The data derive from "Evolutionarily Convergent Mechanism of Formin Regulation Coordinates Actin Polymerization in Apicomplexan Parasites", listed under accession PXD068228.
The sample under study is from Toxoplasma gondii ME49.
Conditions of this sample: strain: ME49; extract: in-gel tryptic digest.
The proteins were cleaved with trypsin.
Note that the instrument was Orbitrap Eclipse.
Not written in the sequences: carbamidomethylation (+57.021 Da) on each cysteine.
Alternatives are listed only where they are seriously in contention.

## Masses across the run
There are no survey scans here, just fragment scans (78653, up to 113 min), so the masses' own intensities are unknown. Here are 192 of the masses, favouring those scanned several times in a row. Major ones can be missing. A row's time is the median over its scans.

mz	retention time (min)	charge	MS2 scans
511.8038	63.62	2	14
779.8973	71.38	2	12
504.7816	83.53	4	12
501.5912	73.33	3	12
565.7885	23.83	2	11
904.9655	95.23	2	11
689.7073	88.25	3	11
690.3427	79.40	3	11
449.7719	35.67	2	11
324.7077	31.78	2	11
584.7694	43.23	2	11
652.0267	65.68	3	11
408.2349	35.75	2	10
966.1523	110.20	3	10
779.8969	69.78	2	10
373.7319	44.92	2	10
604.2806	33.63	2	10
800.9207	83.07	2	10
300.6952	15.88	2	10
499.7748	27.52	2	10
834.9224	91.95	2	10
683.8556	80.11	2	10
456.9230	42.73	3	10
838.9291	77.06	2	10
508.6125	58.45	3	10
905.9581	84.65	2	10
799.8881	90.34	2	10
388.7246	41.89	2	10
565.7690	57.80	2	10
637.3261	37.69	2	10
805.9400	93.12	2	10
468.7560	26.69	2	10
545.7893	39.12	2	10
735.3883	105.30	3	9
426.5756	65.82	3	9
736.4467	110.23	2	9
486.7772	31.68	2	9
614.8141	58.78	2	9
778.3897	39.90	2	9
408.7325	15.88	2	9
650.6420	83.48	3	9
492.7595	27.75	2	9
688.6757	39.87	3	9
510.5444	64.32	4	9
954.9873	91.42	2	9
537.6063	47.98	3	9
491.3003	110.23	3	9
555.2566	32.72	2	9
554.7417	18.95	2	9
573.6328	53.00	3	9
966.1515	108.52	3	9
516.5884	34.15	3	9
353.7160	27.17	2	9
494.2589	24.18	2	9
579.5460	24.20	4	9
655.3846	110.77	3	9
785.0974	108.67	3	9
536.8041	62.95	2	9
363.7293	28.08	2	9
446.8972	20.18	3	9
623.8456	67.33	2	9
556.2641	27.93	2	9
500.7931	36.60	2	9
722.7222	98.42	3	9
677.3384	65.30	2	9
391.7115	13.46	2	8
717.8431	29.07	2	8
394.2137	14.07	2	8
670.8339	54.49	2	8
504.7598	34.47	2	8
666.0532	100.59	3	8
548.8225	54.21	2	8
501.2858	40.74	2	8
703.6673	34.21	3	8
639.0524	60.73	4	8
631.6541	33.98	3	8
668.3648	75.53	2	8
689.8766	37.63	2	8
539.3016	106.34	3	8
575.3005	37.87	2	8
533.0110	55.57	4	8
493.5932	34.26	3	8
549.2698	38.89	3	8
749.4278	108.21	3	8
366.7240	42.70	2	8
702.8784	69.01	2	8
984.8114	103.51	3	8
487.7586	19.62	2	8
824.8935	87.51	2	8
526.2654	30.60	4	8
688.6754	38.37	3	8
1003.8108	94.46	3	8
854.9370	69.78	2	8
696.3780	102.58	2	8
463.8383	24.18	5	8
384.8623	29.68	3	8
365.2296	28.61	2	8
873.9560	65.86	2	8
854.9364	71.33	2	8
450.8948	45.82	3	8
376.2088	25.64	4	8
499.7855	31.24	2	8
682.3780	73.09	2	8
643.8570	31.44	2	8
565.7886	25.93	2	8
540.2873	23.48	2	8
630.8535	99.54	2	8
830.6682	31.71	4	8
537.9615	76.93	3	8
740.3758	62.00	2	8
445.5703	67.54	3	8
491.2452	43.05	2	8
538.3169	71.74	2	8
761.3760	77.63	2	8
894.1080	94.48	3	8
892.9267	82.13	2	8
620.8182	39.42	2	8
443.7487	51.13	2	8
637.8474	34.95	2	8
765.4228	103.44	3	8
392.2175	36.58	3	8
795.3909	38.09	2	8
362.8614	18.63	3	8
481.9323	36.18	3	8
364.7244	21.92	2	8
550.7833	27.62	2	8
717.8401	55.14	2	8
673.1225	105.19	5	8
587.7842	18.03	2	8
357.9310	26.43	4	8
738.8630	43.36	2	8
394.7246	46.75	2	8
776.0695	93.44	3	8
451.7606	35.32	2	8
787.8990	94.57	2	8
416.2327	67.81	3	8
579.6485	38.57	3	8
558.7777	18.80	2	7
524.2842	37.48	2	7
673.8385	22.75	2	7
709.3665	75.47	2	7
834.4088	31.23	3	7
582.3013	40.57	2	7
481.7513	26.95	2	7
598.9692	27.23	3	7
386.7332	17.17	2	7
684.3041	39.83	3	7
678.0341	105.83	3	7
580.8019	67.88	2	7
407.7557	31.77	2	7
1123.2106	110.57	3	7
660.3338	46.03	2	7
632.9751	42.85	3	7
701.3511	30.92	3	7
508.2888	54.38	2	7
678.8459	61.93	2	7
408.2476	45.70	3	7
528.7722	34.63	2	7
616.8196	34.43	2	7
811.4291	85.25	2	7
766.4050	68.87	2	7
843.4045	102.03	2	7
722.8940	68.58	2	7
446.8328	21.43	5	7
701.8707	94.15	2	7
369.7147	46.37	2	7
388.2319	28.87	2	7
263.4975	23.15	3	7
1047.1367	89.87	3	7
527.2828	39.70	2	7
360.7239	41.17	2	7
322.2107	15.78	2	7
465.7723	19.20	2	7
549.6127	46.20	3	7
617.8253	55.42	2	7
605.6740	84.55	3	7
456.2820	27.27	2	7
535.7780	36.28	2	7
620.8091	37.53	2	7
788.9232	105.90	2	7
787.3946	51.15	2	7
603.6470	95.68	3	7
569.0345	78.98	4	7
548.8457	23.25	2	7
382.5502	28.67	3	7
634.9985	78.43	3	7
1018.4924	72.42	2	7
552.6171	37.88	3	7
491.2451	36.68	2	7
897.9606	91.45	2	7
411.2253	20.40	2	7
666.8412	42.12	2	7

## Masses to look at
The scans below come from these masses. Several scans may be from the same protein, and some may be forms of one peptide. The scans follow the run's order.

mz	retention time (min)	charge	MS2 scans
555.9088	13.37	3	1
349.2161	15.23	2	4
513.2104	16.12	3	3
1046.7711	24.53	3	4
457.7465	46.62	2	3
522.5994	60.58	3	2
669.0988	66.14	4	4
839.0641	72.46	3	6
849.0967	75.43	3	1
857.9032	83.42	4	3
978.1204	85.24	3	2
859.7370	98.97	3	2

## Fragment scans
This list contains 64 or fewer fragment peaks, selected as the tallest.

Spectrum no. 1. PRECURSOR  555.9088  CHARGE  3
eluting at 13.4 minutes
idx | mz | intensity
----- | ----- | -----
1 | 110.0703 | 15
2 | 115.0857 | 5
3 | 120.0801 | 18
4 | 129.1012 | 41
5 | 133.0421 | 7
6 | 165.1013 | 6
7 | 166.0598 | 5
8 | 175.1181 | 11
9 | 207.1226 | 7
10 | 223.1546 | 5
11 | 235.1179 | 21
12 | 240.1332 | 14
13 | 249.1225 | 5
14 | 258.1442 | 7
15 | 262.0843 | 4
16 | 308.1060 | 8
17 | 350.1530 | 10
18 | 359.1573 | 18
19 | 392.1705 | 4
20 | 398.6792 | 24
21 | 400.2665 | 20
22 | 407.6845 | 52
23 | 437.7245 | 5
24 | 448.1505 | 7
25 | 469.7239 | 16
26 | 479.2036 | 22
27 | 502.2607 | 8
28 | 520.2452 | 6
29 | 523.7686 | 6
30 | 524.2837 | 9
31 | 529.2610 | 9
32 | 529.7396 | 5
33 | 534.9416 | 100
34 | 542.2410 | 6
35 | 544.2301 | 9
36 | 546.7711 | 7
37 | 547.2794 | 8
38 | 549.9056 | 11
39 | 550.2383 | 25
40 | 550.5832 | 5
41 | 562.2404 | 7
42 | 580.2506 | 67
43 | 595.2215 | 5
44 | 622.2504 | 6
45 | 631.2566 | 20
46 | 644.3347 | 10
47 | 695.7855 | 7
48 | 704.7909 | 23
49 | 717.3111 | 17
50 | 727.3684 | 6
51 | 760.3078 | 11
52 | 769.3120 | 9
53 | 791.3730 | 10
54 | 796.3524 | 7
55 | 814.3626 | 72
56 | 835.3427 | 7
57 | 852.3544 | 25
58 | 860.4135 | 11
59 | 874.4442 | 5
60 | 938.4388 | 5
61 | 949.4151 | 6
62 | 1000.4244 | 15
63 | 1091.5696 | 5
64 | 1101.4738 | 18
Candidate peptides:
1. KEFCTGEPHTSCGR | 99%
From: GPI-anchored surface protein (SUS1, P90614)
Ion assignments:
m/z 110.07: Imm-H
m/z 120.08: Imm-F
m/z 133.04: Imm-C(cam)
m/z 175.12: y1
m/z 207.12: int(PH-CO)
m/z 235.12: int(PH)
m/z 240.13: b2-H2O
m/z 258.14: b2
m/z 262.08: int(CT)
m/z 308.11: int(FC)
m/z 350.15: y6-H2O 2+
m/z 359.16: y6 2+
m/z 392.17: y3
m/z 398.68: y7-H2O 2+
m/z 407.68: y7 2+
m/z 448.15: int(CTGE)
m/z 479.20: y4
m/z 542.24: y10-H2O 2+
m/z 549.91: p-H2O 3+
m/z 550.24: p-NH3 3+
m/z 562.24: y5-H2O
m/z 580.25: y5
m/z 622.25: y11-H2O 2+
m/z 631.26: y11 2+
m/z 695.79: y12-H2O 2+
m/z 704.79: y12 2+
m/z 717.31: y6
m/z 760.31: y13-H2O 2+
m/z 769.31: y13 2+
m/z 796.35: y7-H2O
m/z 814.36: y7
m/z 852.35: b7
m/z 949.42: b8
m/z 1000.42: y9
m/z 1101.47: y10

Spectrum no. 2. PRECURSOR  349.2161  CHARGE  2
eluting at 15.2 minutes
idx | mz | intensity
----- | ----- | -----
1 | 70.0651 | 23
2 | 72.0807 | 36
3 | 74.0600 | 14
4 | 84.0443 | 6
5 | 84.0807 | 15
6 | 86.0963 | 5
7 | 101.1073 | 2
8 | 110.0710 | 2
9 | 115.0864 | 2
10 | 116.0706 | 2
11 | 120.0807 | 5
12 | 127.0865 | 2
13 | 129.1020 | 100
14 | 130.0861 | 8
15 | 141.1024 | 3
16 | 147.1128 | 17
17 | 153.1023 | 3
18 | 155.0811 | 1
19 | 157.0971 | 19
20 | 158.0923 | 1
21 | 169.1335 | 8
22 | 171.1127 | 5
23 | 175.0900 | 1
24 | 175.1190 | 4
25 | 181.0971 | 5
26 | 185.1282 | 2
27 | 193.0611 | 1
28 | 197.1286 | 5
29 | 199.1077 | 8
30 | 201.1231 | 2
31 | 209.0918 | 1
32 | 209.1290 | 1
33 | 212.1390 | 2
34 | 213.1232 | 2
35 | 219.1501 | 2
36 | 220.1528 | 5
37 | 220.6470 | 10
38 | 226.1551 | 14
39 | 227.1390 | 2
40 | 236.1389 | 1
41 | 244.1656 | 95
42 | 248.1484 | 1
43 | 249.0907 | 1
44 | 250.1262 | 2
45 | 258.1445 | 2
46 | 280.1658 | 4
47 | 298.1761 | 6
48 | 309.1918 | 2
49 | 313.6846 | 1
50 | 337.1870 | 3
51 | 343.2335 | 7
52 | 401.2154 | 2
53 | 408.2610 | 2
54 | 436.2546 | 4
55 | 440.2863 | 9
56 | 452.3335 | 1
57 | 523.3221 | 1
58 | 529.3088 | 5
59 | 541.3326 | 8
Candidate peptides:
1. GVTPVPK | 95%
From: GPI-anchored surface protein (SUS1, P90614)
Ion assignments:
m/z 70.07: Imm-P
m/z 72.08: Imm-V
m/z 74.06: Imm-T
m/z 84.08: Imm-K-NH3
m/z 101.11: Imm-K
m/z 129.10: a2
m/z 130.09: y1-NH3
m/z 147.11: y1
m/z 157.10: b2
m/z 169.13: int(PV-CO)
m/z 171.11: int(TP-CO)
m/z 181.10: int(TP-H2O)
m/z 197.13: int(PV)
m/z 199.11: int(TP)
m/z 201.12: int(VT)
m/z 220.65: y4 2+
m/z 226.16: y2-H2O
m/z 227.14: y2-NH3
m/z 244.17: y2
m/z 258.14: b3
m/z 280.17: int(VTP-H2O)
m/z 298.18: int(VTP)
m/z 337.19: b4-H2O
m/z 343.23: y3
m/z 436.25: b5-H2O
m/z 440.29: y4
m/z 523.32: y5-H2O
m/z 541.33: y5

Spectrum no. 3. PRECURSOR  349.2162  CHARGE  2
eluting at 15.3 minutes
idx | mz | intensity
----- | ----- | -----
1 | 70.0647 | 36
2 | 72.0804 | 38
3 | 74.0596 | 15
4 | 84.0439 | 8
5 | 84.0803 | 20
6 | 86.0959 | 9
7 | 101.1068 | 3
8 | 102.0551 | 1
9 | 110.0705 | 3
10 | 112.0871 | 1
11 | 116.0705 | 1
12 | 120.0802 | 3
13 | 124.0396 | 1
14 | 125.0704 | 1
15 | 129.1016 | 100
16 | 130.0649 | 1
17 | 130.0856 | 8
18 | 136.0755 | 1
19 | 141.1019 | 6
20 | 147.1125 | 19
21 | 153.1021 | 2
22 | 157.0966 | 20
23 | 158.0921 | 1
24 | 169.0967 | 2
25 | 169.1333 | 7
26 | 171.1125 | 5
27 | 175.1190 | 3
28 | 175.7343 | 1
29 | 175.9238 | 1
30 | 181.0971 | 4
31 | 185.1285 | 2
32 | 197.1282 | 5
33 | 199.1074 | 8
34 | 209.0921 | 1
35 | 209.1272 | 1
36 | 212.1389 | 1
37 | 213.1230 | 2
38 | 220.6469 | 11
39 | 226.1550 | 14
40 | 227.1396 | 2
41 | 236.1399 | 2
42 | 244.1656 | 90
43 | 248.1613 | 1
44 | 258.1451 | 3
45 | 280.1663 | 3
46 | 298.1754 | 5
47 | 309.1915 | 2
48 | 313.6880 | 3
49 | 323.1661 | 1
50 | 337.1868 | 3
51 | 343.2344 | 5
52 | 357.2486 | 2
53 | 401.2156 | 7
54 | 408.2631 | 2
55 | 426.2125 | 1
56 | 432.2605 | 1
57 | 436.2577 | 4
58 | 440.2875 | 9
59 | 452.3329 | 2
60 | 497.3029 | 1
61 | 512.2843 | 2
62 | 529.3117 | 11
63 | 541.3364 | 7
Same precursor as scan 2 and at about the same time. Shared peaks include scan 2's b2, b3, y1, y2, y3, y4, y4 2+ and y5.
Candidate peptides:
1. GVTPVPK | 95%
From: GPI-anchored surface protein (SUS1, P90614)
Ion assignments:
m/z 70.06: Imm-P
m/z 72.08: Imm-V
m/z 74.06: Imm-T
m/z 84.08: Imm-K-NH3
m/z 101.11: Imm-K
m/z 129.10: a2
m/z 130.09: y1-NH3
m/z 147.11: y1
m/z 157.10: b2
m/z 169.13: int(PV-CO)
m/z 171.11: int(TP-CO)
m/z 181.10: int(TP-H2O)
m/z 197.13: int(PV)
m/z 199.11: int(TP)
m/z 220.65: y4 2+
m/z 226.16: y2-H2O
m/z 227.14: y2-NH3
m/z 244.17: y2
m/z 258.15: b3
m/z 280.17: int(VTP-H2O)
m/z 298.18: int(VTP)
m/z 337.19: b4-H2O
m/z 343.23: y3
m/z 436.26: b5-H2O
m/z 440.29: y4
m/z 541.34: y5

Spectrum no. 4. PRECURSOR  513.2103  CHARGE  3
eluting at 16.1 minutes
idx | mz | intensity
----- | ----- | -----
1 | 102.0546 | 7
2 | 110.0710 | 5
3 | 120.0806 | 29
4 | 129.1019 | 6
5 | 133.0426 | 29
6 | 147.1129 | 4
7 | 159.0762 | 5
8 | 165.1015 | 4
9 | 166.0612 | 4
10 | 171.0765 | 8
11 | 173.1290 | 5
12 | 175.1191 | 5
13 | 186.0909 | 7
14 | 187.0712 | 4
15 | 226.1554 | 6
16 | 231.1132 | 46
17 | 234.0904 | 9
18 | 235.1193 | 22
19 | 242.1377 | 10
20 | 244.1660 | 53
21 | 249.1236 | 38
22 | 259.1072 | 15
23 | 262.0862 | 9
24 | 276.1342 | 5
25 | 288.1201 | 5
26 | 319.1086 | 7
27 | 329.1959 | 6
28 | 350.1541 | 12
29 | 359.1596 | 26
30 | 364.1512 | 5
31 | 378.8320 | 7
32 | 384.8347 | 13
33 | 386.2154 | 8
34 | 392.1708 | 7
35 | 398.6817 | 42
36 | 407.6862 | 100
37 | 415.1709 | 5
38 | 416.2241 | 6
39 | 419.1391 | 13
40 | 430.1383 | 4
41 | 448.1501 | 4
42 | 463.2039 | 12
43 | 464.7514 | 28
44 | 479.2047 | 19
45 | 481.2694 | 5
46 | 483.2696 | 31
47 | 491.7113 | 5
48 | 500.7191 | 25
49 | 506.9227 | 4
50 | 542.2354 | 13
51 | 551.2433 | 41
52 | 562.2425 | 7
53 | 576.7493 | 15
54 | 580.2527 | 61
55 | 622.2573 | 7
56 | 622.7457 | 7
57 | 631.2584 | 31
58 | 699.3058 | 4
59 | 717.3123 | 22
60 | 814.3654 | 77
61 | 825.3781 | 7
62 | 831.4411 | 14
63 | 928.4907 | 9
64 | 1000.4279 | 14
Relative to scan 1, the neutral mass is about 128.10 Da lighter. The peaks in common include scan 1's y4, y5, y6, y6 2+, y7, y7 2+, y9 and y11 2+.
Candidate peptides:
1. EFCTGEPHTSCGR | 99%
From: GPI-anchored surface protein (SUS1, P90614)
Ion assignments:
m/z 102.05: a1
m/z 110.07: Imm-H
m/z 120.08: Imm-F
m/z 133.04: Imm-C(cam)
m/z 159.08: int(TG)
m/z 175.12: y1
m/z 187.07: int(GE)
m/z 234.09: int(CT-CO)
m/z 235.12: int(PH)
m/z 249.12: a2
m/z 259.11: b2-H2O
m/z 262.09: int(CT)
m/z 288.12: int(TGE)
m/z 319.11: int(CTG)
m/z 350.15: y6-H2O 2+
m/z 359.16: y6 2+
m/z 392.17: y3
m/z 398.68: y7-H2O 2+
m/z 407.69: y7 2+
m/z 419.14: b3-H2O
m/z 448.15: int(CTGE)
m/z 463.20: y8-H2O 2+
m/z 479.20: y4
m/z 491.71: y9-H2O 2+
m/z 500.72: y9 2+
m/z 542.24: y10-H2O 2+
m/z 551.24: y10 2+
m/z 562.24: y5-H2O
m/z 580.25: y5
m/z 622.26: y11-H2O 2+
m/z 622.75: y11-NH3 2+
m/z 631.26: y11 2+
m/z 699.31: y6-H2O
m/z 717.31: y6
m/z 814.37: y7
m/z 1000.43: y9

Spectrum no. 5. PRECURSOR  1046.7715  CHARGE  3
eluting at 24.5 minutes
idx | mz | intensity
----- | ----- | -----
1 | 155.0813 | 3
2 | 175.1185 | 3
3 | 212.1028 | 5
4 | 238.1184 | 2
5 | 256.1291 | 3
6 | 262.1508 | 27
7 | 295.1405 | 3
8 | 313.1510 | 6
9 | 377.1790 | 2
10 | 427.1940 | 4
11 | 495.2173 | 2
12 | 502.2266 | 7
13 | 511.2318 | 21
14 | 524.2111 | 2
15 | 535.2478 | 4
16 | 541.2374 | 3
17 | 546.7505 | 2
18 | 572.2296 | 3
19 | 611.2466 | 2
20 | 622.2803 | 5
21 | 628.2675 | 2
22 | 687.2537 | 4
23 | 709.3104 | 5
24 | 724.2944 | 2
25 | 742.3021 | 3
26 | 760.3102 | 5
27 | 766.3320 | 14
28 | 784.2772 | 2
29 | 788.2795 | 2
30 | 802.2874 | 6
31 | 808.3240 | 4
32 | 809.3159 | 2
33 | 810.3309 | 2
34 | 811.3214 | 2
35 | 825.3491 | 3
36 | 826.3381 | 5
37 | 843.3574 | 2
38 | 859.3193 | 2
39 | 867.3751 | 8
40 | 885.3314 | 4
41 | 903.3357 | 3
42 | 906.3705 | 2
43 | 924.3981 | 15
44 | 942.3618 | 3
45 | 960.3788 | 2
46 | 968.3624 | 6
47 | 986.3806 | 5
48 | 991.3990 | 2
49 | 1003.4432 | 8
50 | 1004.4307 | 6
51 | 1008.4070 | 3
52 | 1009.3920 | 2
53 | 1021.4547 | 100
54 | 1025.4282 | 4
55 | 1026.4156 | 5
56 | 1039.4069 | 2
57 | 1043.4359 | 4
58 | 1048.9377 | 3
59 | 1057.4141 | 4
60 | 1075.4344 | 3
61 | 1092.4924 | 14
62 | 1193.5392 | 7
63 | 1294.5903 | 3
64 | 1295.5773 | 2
Candidate peptides:
1. EAPNTNNSGGTPTGGGSDDDTTAPGTGSSGTDSR | 90%
From: GPI-anchored surface protein (SUS1, P90614)
Ion assignments:
m/z 155.08: int(PG)
m/z 175.12: y1
m/z 212.10: int(PN)
m/z 238.12: int(GTP-H2O)
m/z 256.13: int(GTP)
m/z 262.15: y2
m/z 295.14: int(PNT-H2O)
m/z 313.15: int(PNT)
m/z 377.18: y3
m/z 427.19: int(PNTN)
m/z 495.22: b5-H2O
m/z 502.23: y11-H2O 2+
m/z 511.23: y11 2+
m/z 535.25: y5
m/z 541.24: int(PNTNN)
m/z 546.75: y12 2+
m/z 622.28: y6
m/z 628.27: int(PNTNNS)
m/z 709.31: y7
m/z 724.29: b7-NH3
m/z 766.33: y8
m/z 810.33: b8-H2O
m/z 811.32: b8-NH3
m/z 867.38: y9
m/z 924.40: y10
m/z 991.40: y22-NH3 2+
m/z 1003.44: y11-H2O
m/z 1004.43: y11-NH3
m/z 1021.45: y11
m/z 1025.43: b11-H2O
m/z 1026.42: b11-NH3
m/z 1043.44: b11
m/z 1092.49: y12
m/z 1193.54: y13
m/z 1294.59: y14

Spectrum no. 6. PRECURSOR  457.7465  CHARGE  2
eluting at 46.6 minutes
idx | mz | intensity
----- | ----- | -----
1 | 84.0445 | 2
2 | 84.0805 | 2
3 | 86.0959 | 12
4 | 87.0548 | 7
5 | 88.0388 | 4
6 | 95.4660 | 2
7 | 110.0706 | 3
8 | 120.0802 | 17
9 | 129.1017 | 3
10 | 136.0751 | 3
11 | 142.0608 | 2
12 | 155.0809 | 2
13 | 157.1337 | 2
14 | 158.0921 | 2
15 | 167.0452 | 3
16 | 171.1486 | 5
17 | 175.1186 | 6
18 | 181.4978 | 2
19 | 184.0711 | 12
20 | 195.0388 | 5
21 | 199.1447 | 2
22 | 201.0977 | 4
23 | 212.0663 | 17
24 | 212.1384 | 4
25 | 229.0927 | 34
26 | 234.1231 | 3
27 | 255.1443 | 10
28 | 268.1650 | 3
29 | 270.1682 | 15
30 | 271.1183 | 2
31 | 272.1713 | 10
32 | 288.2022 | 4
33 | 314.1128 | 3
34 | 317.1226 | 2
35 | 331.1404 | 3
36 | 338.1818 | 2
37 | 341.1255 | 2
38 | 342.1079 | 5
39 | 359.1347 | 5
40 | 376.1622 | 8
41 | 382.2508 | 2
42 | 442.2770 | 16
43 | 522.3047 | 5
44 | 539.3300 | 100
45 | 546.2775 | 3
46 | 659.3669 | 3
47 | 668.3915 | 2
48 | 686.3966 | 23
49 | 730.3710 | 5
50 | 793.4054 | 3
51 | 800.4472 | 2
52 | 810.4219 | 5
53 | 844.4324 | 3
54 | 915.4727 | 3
Candidate peptides:
1. NNFPGLPR | 99%
From: GPI-anchored surface protein (SUS1, P90614)
Ion assignments:
m/z 86.10: Imm-L/I
m/z 87.05: a1
m/z 120.08: Imm-F
m/z 155.08: int(PG)
m/z 158.09: y1-NH3
m/z 175.12: y1
m/z 201.10: a2
m/z 212.07: b2-NH3
m/z 229.09: b2
m/z 255.14: y2-NH3
m/z 268.17: int(PGL)
m/z 270.17: y5 2+
m/z 272.17: y2
m/z 359.13: b3-NH3
m/z 376.16: b3
m/z 442.28: y4
m/z 522.30: y5-NH3
m/z 539.33: y5
m/z 686.40: y6
m/z 800.45: y7

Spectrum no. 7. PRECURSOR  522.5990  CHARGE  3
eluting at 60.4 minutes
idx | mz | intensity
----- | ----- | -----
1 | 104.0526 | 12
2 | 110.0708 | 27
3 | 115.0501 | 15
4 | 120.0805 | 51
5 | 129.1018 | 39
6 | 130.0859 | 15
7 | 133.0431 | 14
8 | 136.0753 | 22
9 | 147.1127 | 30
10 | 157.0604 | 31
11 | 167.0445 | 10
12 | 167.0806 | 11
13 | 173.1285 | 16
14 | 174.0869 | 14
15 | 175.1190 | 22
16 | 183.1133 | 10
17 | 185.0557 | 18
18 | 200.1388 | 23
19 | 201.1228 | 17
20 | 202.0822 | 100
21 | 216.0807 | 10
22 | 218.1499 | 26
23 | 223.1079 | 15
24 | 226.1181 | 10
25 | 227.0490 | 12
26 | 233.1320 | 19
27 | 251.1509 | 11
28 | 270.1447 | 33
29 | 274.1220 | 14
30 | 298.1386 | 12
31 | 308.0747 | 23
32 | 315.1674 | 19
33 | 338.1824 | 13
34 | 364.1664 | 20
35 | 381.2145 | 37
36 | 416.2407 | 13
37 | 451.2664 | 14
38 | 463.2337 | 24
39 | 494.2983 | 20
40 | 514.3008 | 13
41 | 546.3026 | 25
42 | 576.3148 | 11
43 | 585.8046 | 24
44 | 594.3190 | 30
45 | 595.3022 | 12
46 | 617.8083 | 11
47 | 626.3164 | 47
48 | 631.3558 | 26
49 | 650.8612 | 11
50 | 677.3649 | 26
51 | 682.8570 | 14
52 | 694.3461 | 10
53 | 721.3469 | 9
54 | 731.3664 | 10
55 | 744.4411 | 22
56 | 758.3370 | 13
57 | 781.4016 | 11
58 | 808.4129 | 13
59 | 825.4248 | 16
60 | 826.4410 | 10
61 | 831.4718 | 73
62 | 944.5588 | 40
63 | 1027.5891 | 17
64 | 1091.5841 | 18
Candidate peptides:
1. SNICM[+15.9949]ISLHIYAK | 99%
From: GPI-anchored surface protein (SUS1, P90614)
Ion assignments:
m/z 104.05: Imm-M
m/z 110.07: Imm-H
m/z 129.10: y1-H2O
m/z 130.09: y1-NH3
m/z 133.04: Imm-C(cam)
m/z 136.08: Imm-Y
m/z 147.11: y1
m/z 174.09: a2
m/z 185.06: b2-NH3
m/z 200.14: y2-H2O
m/z 201.12: y2-NH3
m/z 202.08: b2
m/z 218.15: y2
m/z 251.15: int(LH)
m/z 274.12: int(IC)
m/z 298.14: b3-NH3
m/z 308.07: int(CM[+15.9949])
m/z 315.17: b3
m/z 338.18: int(SLH)
m/z 381.21: y3
m/z 416.24: y7 2+
m/z 451.27: int(ISLH)
m/z 494.30: y4
m/z 514.30: y9-CH4SO 2+
m/z 546.30: y9 2+
m/z 594.32: y10-CH4SO 2+
m/z 617.81: y10-NH3 2+
m/z 626.32: y10 2+
m/z 631.36: y5
m/z 650.86: y11-CH4SO 2+
m/z 682.86: y11 2+
m/z 731.37: y12-NH3 2+
m/z 744.44: y6
m/z 831.47: y7
m/z 944.56: y8
m/z 1027.59: y9-CH4SO
m/z 1091.58: y9
Apparently also in the isolation window: LSAEGPTTMTLVCGK [z=3] - y3 364.17, y4 463.23, y5 576.31, y6 677.36

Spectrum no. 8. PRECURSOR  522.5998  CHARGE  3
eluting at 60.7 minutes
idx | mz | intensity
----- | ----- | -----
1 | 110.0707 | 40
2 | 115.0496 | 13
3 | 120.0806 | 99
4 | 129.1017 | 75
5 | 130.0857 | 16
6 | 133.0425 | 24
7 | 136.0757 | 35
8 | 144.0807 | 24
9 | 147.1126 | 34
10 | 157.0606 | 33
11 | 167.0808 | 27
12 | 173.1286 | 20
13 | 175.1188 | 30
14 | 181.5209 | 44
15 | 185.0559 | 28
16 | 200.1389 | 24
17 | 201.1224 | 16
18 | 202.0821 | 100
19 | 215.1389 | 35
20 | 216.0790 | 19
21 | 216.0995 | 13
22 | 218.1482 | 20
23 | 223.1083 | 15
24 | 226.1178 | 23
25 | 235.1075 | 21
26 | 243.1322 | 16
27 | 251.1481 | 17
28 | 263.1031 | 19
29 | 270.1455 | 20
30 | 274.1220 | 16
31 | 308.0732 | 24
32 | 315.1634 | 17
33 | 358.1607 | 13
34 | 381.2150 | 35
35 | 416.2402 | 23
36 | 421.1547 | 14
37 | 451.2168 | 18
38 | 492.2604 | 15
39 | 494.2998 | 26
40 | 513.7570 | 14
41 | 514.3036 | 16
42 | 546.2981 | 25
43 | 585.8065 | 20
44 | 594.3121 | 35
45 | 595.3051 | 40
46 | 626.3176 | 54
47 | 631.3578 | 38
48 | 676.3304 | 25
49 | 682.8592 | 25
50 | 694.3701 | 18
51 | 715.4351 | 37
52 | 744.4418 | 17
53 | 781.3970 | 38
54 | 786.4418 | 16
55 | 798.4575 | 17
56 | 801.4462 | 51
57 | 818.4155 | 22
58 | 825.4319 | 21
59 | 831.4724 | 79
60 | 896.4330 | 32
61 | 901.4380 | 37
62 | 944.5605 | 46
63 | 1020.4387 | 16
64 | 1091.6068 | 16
The same precursor as scan 7 and at about the same time. The peaks in common include that scan's y6, y7, y7 2+, y8, y9, y9 2+, y10 2+ and y11 2+.
Candidate peptides:
1. SNICM[+15.9949]ISLHIYAK | 99%
From: GPI-anchored surface protein (SUS1, P90614)
Ion assignments:
m/z 110.07: Imm-H
m/z 129.10: y1-H2O
m/z 130.09: y1-NH3
m/z 133.04: Imm-C(cam)
m/z 136.08: Imm-Y
m/z 147.11: y1
m/z 185.06: b2-NH3
m/z 200.14: y2-H2O
m/z 201.12: y2-NH3
m/z 202.08: b2
m/z 218.15: y2
m/z 315.16: b3
m/z 381.22: y3
m/z 416.24: y7 2+
m/z 494.30: y4
m/z 514.30: y9-CH4SO 2+
m/z 546.30: y9 2+
m/z 626.32: y10 2+
m/z 631.36: y5
m/z 682.86: y11 2+
m/z 744.44: y6
m/z 831.47: y7
m/z 944.56: y8
m/z 1091.61: y9

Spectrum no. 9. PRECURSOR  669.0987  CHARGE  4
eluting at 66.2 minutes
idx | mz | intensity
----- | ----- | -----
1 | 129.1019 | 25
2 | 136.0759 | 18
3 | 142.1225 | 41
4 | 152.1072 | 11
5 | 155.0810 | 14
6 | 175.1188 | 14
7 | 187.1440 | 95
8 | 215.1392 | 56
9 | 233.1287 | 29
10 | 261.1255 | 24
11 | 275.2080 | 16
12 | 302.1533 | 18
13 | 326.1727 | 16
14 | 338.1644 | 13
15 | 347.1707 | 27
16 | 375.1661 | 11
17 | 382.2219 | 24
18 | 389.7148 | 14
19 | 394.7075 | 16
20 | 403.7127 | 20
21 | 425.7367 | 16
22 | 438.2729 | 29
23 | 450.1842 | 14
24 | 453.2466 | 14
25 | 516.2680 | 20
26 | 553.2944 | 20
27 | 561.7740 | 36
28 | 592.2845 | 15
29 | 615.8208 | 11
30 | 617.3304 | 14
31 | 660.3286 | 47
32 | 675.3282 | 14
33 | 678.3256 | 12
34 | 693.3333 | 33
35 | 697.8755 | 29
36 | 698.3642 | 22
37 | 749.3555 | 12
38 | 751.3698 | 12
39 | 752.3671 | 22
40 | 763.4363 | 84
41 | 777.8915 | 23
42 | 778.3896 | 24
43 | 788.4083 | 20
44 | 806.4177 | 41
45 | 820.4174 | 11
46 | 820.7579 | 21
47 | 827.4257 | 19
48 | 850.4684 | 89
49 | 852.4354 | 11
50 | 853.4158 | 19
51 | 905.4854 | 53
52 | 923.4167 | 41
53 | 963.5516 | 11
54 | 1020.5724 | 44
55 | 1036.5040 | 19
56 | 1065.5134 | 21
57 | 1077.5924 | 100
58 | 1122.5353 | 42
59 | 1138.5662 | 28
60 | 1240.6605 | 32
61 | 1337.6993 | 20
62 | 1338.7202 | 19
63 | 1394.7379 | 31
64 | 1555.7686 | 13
Candidate peptides:
1. ITPATNHATIVCGPYGGISPLDYKK | 98%
From: GPI-anchored surface protein (SUS1, P90614)
Ion assignments:
m/z 129.10: y1-H2O
m/z 136.08: Imm-Y
m/z 155.08: int(GP)
m/z 187.14: a2
m/z 215.14: b2
m/z 233.13: int(PY-CO)
m/z 261.13: int(PY)
m/z 275.21: y2
m/z 326.17: int(PLD)
m/z 375.17: int(GPYG)
m/z 382.22: y6 2+
m/z 394.71: b8-H2O 2+
m/z 403.71: b8 2+
m/z 425.74: y7 2+
m/z 438.27: y3
m/z 553.29: y4
m/z 592.28: int(PATNHA)
m/z 617.33: int(PLDYK)
m/z 660.33: b13-NH3 2+
m/z 697.88: y13 2+
m/z 763.44: y6
m/z 777.89: y14 2+
m/z 778.39: y14 2+ 13C
m/z 788.41: b8-H2O
m/z 806.42: b8
m/z 820.42: y23 3+
m/z 820.76: y23 3+ 13C
m/z 827.43: y15 2+
m/z 850.47: y7
m/z 963.55: y8
m/z 1020.57: y9
m/z 1077.59: y10
m/z 1240.66: y11
m/z 1337.70: y12
m/z 1394.74: y13

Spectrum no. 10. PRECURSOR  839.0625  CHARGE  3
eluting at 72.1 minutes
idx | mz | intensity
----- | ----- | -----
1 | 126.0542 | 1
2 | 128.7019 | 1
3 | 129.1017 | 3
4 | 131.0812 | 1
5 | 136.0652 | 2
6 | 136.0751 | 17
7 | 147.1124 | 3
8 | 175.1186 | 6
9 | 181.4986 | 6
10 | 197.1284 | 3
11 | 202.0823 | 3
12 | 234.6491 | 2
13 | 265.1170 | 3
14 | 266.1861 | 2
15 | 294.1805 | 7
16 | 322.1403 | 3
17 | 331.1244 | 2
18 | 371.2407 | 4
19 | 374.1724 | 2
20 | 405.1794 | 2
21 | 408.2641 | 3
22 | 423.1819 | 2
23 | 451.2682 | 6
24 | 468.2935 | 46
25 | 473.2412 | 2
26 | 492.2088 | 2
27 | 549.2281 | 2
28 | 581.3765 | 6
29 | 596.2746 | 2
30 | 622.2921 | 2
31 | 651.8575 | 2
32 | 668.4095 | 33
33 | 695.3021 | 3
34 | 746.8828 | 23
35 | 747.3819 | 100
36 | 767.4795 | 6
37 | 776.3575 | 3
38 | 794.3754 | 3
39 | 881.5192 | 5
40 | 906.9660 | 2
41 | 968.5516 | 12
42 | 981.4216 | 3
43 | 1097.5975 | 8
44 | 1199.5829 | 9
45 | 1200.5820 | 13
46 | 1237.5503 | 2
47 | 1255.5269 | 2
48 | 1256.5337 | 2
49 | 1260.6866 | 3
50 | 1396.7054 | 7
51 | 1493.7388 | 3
Candidate peptides:
1. SAYTSGQVTECAYESNVSLPPVR | 99%
From: GPI-anchored surface protein (SUS1, P90614)
Ion assignments:
m/z 131.08: a2
m/z 136.08: Imm-Y
m/z 175.12: y1
m/z 197.13: int(PV)
m/z 202.08: int(SN)
m/z 234.65: y4 2+
m/z 265.12: int(YT)
m/z 294.18: int(PPV)
m/z 322.14: b3
m/z 331.12: int(ESN)
m/z 371.24: y3
m/z 405.18: b4-H2O
m/z 451.27: y4-NH3
m/z 468.29: y4
m/z 492.21: b5-H2O
m/z 549.23: b6-H2O
m/z 581.38: y5
m/z 668.41: y6
m/z 695.30: b7
m/z 767.48: y7
m/z 776.36: b8-H2O
m/z 794.38: b8
m/z 881.52: y8
m/z 968.55: y9
m/z 1097.60: y10
m/z 1255.53: b12
m/z 1256.53: b12 13C

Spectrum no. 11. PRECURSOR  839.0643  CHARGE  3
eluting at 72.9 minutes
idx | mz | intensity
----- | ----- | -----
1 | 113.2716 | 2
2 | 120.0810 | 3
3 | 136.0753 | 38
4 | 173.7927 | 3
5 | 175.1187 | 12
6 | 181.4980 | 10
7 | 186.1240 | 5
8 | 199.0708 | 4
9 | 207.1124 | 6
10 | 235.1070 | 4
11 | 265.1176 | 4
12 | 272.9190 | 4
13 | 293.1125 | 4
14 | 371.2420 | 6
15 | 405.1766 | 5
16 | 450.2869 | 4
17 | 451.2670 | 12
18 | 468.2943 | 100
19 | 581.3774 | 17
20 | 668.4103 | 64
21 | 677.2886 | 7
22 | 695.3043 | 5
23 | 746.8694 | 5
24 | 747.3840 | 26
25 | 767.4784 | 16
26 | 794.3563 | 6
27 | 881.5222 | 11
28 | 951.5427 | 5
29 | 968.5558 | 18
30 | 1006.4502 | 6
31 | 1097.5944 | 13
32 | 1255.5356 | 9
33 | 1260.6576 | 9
Same precursor as scan 10. The peaks in common include that scan's y3, y4, y5, y6, y7, y8, y9 and y10.
Candidate peptides:
1. SAYTSGQVTECAYESNVSLPPVR | 99%
From: GPI-anchored surface protein (SUS1, P90614)
Ion assignments:
m/z 136.08: Imm-Y
m/z 175.12: y1
m/z 186.12: y3 2+
m/z 207.11: int(AY-CO)
m/z 235.11: int(AY)
m/z 265.12: int(YT)
m/z 293.11: int(YE)
m/z 371.24: y3
m/z 405.18: b4-H2O
m/z 451.27: y4-NH3
m/z 468.29: y4
m/z 581.38: y5
m/z 668.41: y6
m/z 677.29: b7-H2O
m/z 695.30: b7
m/z 767.48: y7
m/z 881.52: y8
m/z 968.56: y9
m/z 1006.45: b10-H2O
m/z 1097.59: y10
m/z 1255.54: b12
m/z 1260.66: y11

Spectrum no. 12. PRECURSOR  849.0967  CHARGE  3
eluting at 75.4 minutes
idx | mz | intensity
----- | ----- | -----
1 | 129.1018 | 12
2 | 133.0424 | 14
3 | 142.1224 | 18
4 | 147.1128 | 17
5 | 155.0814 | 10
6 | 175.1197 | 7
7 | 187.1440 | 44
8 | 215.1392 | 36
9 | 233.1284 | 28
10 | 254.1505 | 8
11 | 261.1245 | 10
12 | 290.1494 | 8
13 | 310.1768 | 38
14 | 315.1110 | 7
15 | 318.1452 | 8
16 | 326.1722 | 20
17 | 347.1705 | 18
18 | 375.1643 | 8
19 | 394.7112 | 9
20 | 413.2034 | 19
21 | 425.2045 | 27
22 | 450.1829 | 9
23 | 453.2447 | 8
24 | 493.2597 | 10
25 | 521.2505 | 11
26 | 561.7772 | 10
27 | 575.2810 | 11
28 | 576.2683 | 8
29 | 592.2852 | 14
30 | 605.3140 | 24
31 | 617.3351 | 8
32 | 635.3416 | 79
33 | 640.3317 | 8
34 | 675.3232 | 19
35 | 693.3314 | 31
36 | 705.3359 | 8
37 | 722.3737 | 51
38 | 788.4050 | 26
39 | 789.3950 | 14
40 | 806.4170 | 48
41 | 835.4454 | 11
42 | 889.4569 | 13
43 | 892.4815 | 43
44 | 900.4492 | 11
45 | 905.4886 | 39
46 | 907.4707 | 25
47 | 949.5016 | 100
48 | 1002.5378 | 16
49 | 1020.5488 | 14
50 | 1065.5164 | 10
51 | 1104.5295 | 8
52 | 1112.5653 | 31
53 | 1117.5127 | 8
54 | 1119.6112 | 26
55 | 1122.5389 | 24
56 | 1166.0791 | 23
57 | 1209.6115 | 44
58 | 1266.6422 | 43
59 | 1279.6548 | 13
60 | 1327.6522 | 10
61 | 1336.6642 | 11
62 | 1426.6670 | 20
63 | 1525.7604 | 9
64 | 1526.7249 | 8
Relative to scan 9, the neutral mass is about 128.10 Da lighter. Recurring here: scan 9's b2 and b8. Shifted by that mass: that scan's y2 to 147.11 (y1 here), y3 to 310.18 (y2 here), y4 to 425.20 (y3 here), y6 to 635.34 (y5 here), y7 to 722.37 (y6 here).
Candidate peptides:
1. ITPATNHATIVCGPYGGISPLDYK | 99%
From: GPI-anchored surface protein (SUS1, P90614)
Ion assignments:
m/z 129.10: y1-H2O
m/z 133.04: Imm-C(cam)
m/z 147.11: y1
m/z 155.08: int(GP)
m/z 187.14: a2
m/z 215.14: b2
m/z 233.13: int(PY-CO)
m/z 261.12: int(PY)
m/z 310.18: y2
m/z 315.11: int(CGP)
m/z 318.15: int(GPY)
m/z 326.17: int(PLD)
m/z 375.16: int(GPYG)
m/z 394.71: b8-H2O 2+
m/z 413.20: int(SPLD)
m/z 425.20: y3
m/z 521.25: int(PATNH)
m/z 575.28: int(PYGGIS)
m/z 592.29: int(PATNHA)
m/z 605.31: y11 2+
m/z 617.34: y5-H2O
m/z 635.34: y5
m/z 640.33: b12 2+
m/z 722.37: y6
m/z 788.41: b8-H2O
m/z 789.40: b8-NH3
m/z 806.42: b8
m/z 889.46: b9-H2O
m/z 892.48: y8
m/z 907.47: b9
m/z 949.50: y9
m/z 1002.54: b10-H2O
m/z 1020.55: b10
m/z 1112.57: y10
m/z 1119.61: b11
m/z 1166.08: y22 2+
m/z 1209.61: y11
m/z 1266.64: y12
m/z 1279.65: b12
m/z 1336.66: b13
m/z 1426.67: y13

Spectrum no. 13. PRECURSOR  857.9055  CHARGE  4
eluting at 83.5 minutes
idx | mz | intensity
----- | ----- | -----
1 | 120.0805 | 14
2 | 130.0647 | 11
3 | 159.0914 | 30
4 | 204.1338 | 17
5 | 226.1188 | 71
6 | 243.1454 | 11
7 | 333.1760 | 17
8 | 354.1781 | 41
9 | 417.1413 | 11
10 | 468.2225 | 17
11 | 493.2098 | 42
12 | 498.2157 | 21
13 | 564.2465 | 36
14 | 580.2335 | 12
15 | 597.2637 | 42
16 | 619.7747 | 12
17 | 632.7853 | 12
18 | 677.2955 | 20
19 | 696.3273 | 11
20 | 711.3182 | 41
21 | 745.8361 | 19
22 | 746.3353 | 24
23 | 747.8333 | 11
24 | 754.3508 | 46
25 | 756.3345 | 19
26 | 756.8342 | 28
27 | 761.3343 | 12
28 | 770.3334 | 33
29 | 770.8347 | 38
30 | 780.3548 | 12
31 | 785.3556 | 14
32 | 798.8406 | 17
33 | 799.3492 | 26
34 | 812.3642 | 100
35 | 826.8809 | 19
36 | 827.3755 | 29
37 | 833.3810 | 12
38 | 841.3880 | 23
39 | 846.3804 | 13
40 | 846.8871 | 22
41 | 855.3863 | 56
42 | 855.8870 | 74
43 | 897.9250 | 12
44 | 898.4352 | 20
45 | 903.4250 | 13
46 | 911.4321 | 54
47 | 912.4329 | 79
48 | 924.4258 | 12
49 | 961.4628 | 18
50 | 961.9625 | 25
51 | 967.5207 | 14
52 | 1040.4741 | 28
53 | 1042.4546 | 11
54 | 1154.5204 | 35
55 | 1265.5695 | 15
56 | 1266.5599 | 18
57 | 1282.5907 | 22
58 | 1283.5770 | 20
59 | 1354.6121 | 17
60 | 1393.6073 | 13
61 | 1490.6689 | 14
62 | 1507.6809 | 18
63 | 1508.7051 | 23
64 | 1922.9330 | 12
Candidate peptides:
1. VTCHPEKGDVDDWIGLVPQQNEVTFACEGK | 99%
From: GPI-anchored surface protein (SUS1, P90614)
Ion assignments:
m/z 120.08: Imm-F
m/z 159.09: Imm-W
m/z 204.13: y2
m/z 226.12: int(PQ)
m/z 333.18: y3
m/z 354.18: int(PQQ)
m/z 417.14: int(DDW)
m/z 468.22: int(PQQN)
m/z 493.21: y4
m/z 498.22: b4
m/z 564.25: y5
m/z 597.26: int(PQQNE)
m/z 619.77: b11 2+
m/z 632.79: y11-H2O 2+
m/z 677.30: b12 2+
m/z 711.32: y6
m/z 745.84: y13-NH3 2+
m/z 746.34: y13-NH3 2+ 13C
m/z 754.35: y13 2+
m/z 761.33: b13-H2O 2+
m/z 770.33: b13 2+
m/z 770.83: b13 2+ 13C
m/z 812.36: y7
m/z 826.88: b14 2+
m/z 827.38: b14 2+ 13C
m/z 846.38: b15-H2O 2+
m/z 846.89: b15-H2O 2+ 13C
m/z 855.39: b15 2+
m/z 855.89: b15 2+ 13C
m/z 903.43: b16-NH3 2+
m/z 911.43: y8
m/z 961.46: b17 2+
m/z 961.96: b17 2+ 13C
m/z 1040.47: y9
m/z 1154.52: y10
m/z 1282.59: y11
m/z 1393.61: y12-NH3
m/z 1490.67: y13-NH3
m/z 1507.68: y13

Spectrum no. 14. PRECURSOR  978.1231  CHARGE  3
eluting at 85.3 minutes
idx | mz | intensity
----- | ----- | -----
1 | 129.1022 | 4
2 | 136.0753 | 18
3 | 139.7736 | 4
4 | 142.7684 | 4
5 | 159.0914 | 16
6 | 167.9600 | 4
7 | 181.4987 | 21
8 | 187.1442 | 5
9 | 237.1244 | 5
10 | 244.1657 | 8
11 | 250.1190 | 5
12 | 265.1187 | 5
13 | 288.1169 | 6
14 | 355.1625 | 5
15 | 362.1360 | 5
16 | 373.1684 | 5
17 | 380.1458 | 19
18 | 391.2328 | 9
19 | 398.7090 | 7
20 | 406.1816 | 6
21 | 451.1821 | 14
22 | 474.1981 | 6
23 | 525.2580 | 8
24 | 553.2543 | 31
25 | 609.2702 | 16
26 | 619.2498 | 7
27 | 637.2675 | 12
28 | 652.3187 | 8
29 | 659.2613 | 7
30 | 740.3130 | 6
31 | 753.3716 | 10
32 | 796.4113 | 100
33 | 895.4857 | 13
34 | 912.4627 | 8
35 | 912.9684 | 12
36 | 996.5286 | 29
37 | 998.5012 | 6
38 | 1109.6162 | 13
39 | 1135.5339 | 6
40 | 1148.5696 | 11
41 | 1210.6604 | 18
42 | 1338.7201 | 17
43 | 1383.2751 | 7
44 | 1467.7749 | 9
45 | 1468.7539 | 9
Candidate peptides:
1. YTDAWWNGDPSTAEGATLTVPNGHFPK | 99%
From: GPI-anchored surface protein (SUS1, P90614)
Ion assignments:
m/z 129.10: y1-H2O
m/z 136.08: Imm-Y
m/z 159.09: Imm-W
m/z 237.12: a2
m/z 244.17: y2
m/z 265.12: b2
m/z 362.14: b3-H2O
m/z 373.17: int(WW)
m/z 380.15: b3
m/z 391.23: y3
m/z 398.71: y7 2+
m/z 406.18: int(PNGH)
m/z 451.18: b4
m/z 474.20: int(TDAW)
m/z 553.25: int(PNGHF)
m/z 609.27: a5
m/z 619.25: b5-H2O
m/z 637.27: b5
m/z 796.41: y7
m/z 895.49: y8
m/z 912.46: y18 2+
m/z 912.97: y18 2+ 13C
m/z 996.53: y9
m/z 998.50: y20 2+
m/z 1109.62: y10
m/z 1148.57: y22 2+
m/z 1210.66: y11
m/z 1338.72: y13
m/z 1467.77: y14

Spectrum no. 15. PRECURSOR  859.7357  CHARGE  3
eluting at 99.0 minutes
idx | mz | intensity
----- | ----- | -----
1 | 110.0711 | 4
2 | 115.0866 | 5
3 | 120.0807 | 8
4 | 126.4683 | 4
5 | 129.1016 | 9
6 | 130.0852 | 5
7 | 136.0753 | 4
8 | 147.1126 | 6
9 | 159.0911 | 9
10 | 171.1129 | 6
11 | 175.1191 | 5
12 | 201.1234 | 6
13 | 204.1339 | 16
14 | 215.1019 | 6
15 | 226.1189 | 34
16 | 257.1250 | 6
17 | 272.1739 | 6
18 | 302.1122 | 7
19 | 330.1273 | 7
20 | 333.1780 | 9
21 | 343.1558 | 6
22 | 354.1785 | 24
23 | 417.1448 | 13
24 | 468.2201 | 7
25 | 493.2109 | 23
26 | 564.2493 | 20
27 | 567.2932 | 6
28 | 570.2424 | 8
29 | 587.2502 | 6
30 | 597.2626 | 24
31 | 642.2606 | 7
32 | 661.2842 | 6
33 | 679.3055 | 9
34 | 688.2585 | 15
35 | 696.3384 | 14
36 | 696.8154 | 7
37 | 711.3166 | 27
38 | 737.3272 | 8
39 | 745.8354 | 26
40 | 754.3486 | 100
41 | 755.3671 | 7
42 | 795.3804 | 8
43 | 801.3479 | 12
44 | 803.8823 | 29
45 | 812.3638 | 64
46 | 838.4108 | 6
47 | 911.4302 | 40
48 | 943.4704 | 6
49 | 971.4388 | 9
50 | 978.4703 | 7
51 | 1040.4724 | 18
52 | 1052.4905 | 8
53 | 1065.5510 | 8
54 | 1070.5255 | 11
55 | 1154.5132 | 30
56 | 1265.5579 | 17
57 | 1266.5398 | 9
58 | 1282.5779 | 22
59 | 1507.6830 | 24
Against scan 13, the neutral mass is about 851.41 Da lighter. The peaks in common include that scan's y6, y7, y8, y9, y10, y11, y13 and y13 2+.
Candidate peptides:
1. GDVDDWIGLVPQQNEVTFACEGK | 99%
From: GPI-anchored surface protein (SUS1, P90614)
Ion assignments:
m/z 120.08: Imm-F
m/z 129.10: y1-H2O
m/z 130.09: y1-NH3
m/z 147.11: y1
m/z 159.09: Imm-W
m/z 171.11: int(IG)
m/z 201.12: int(VT)
m/z 204.13: y2
m/z 215.10: int(DV)
m/z 226.12: int(PQ)
m/z 257.13: int(QQ)
m/z 302.11: int(DW)
m/z 333.18: y3
m/z 354.18: int(PQQ)
m/z 417.14: int(DDW)
m/z 468.22: int(PQQN)
m/z 493.21: y4
m/z 564.25: y5
m/z 597.26: int(PQQNE)
m/z 688.26: b6
m/z 696.34: int(PQQNEV)
m/z 696.82: y12-H2O 2+
m/z 711.32: y6
m/z 745.84: y13-NH3 2+
m/z 754.35: y13 2+
m/z 795.38: y14-NH3 2+
m/z 801.35: b7
m/z 803.88: y14 2+
m/z 812.36: y7
m/z 911.43: y8
m/z 971.44: b9
m/z 1040.47: y9
m/z 1052.49: b10-H2O
m/z 1070.53: b10
m/z 1154.51: y10
m/z 1265.56: y11-NH3
m/z 1282.58: y11
m/z 1507.68: y13

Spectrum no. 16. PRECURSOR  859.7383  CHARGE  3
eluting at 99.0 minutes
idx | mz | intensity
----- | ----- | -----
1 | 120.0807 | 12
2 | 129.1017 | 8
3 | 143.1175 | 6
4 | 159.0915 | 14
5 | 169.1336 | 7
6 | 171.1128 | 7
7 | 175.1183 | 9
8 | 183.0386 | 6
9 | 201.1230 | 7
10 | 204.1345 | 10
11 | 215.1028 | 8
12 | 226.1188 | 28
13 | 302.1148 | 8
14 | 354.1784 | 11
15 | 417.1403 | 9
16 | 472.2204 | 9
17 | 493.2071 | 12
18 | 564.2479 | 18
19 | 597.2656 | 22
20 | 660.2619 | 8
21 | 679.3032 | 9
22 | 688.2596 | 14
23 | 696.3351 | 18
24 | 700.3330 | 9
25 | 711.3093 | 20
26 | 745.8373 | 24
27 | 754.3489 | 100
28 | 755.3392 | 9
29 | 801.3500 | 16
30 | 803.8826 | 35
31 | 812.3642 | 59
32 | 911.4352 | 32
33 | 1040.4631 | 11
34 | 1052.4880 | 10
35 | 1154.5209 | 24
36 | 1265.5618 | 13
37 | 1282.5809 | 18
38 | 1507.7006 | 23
The same precursor as scan 15 and at about the same time. Shared peaks include scan 15's y7, y8, y9, y10, y11, y13, y13 2+ and y14 2+.
Candidate peptides:
1. GDVDDWIGLVPQQNEVTFACEGK | 99%
From: GPI-anchored surface protein (SUS1, P90614)
Ion assignments:
m/z 120.08: Imm-F
m/z 129.10: y1-H2O
m/z 143.12: int(IG-CO)
m/z 159.09: Imm-W
m/z 171.11: int(IG)
m/z 201.12: int(VT)
m/z 204.13: y2
m/z 215.10: int(DV)
m/z 226.12: int(PQ)
m/z 302.11: int(DW)
m/z 354.18: int(PQQ)
m/z 417.14: int(DDW)
m/z 472.22: int(DWIG)
m/z 493.21: y4
m/z 564.25: y5
m/z 597.27: int(PQQNE)
m/z 660.26: a6
m/z 688.26: b6
m/z 696.34: int(PQQNEV)
m/z 711.31: y6
m/z 745.84: y13-NH3 2+
m/z 754.35: y13 2+
m/z 801.35: b7
m/z 803.88: y14 2+
m/z 812.36: y7
m/z 911.44: y8
m/z 1040.46: y9
m/z 1154.52: y10
m/z 1265.56: y11-NH3
m/z 1282.58: y11
m/z 1507.70: y13

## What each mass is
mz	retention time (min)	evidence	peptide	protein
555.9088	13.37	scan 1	KEFCTGEPHTSCGR	SUS1
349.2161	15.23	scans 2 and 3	GVTPVPK	SUS1
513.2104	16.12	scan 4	EFCTGEPHTSCGR	SUS1
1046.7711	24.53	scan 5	EAPNTNNSGGTPTGGGSDDDTTAPGTGSSGTDSR	SUS1
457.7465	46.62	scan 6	NNFPGLPR	SUS1
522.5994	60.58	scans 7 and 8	SNICM[+15.9949]ISLHIYAK	SUS1
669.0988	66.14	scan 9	ITPATNHATIVCGPYGGISPLDYKK	SUS1
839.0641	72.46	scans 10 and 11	SAYTSGQVTECAYESNVSLPPVR	SUS1
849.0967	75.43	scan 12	ITPATNHATIVCGPYGGISPLDYK	SUS1
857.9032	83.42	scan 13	VTCHPEKGDVDDWIGLVPQQNEVTFACEGK	SUS1
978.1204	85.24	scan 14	YTDAWWNGDPSTAEGATLTVPNGHFPK	SUS1
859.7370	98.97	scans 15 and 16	GDVDDWIGLVPQQNEVTFACEGK	SUS1

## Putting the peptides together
- Scans 1, 2, 3, 4, 5, 6, 7, 8, 9, 10, 11, 12, 13, 14, 15 and 16: 12 peptides of GPI-anchored surface protein (SUS1, P90614). These scans cover residues 63-99, 154-161, 171-244, 254-280 and 334-367 of its 420 residues.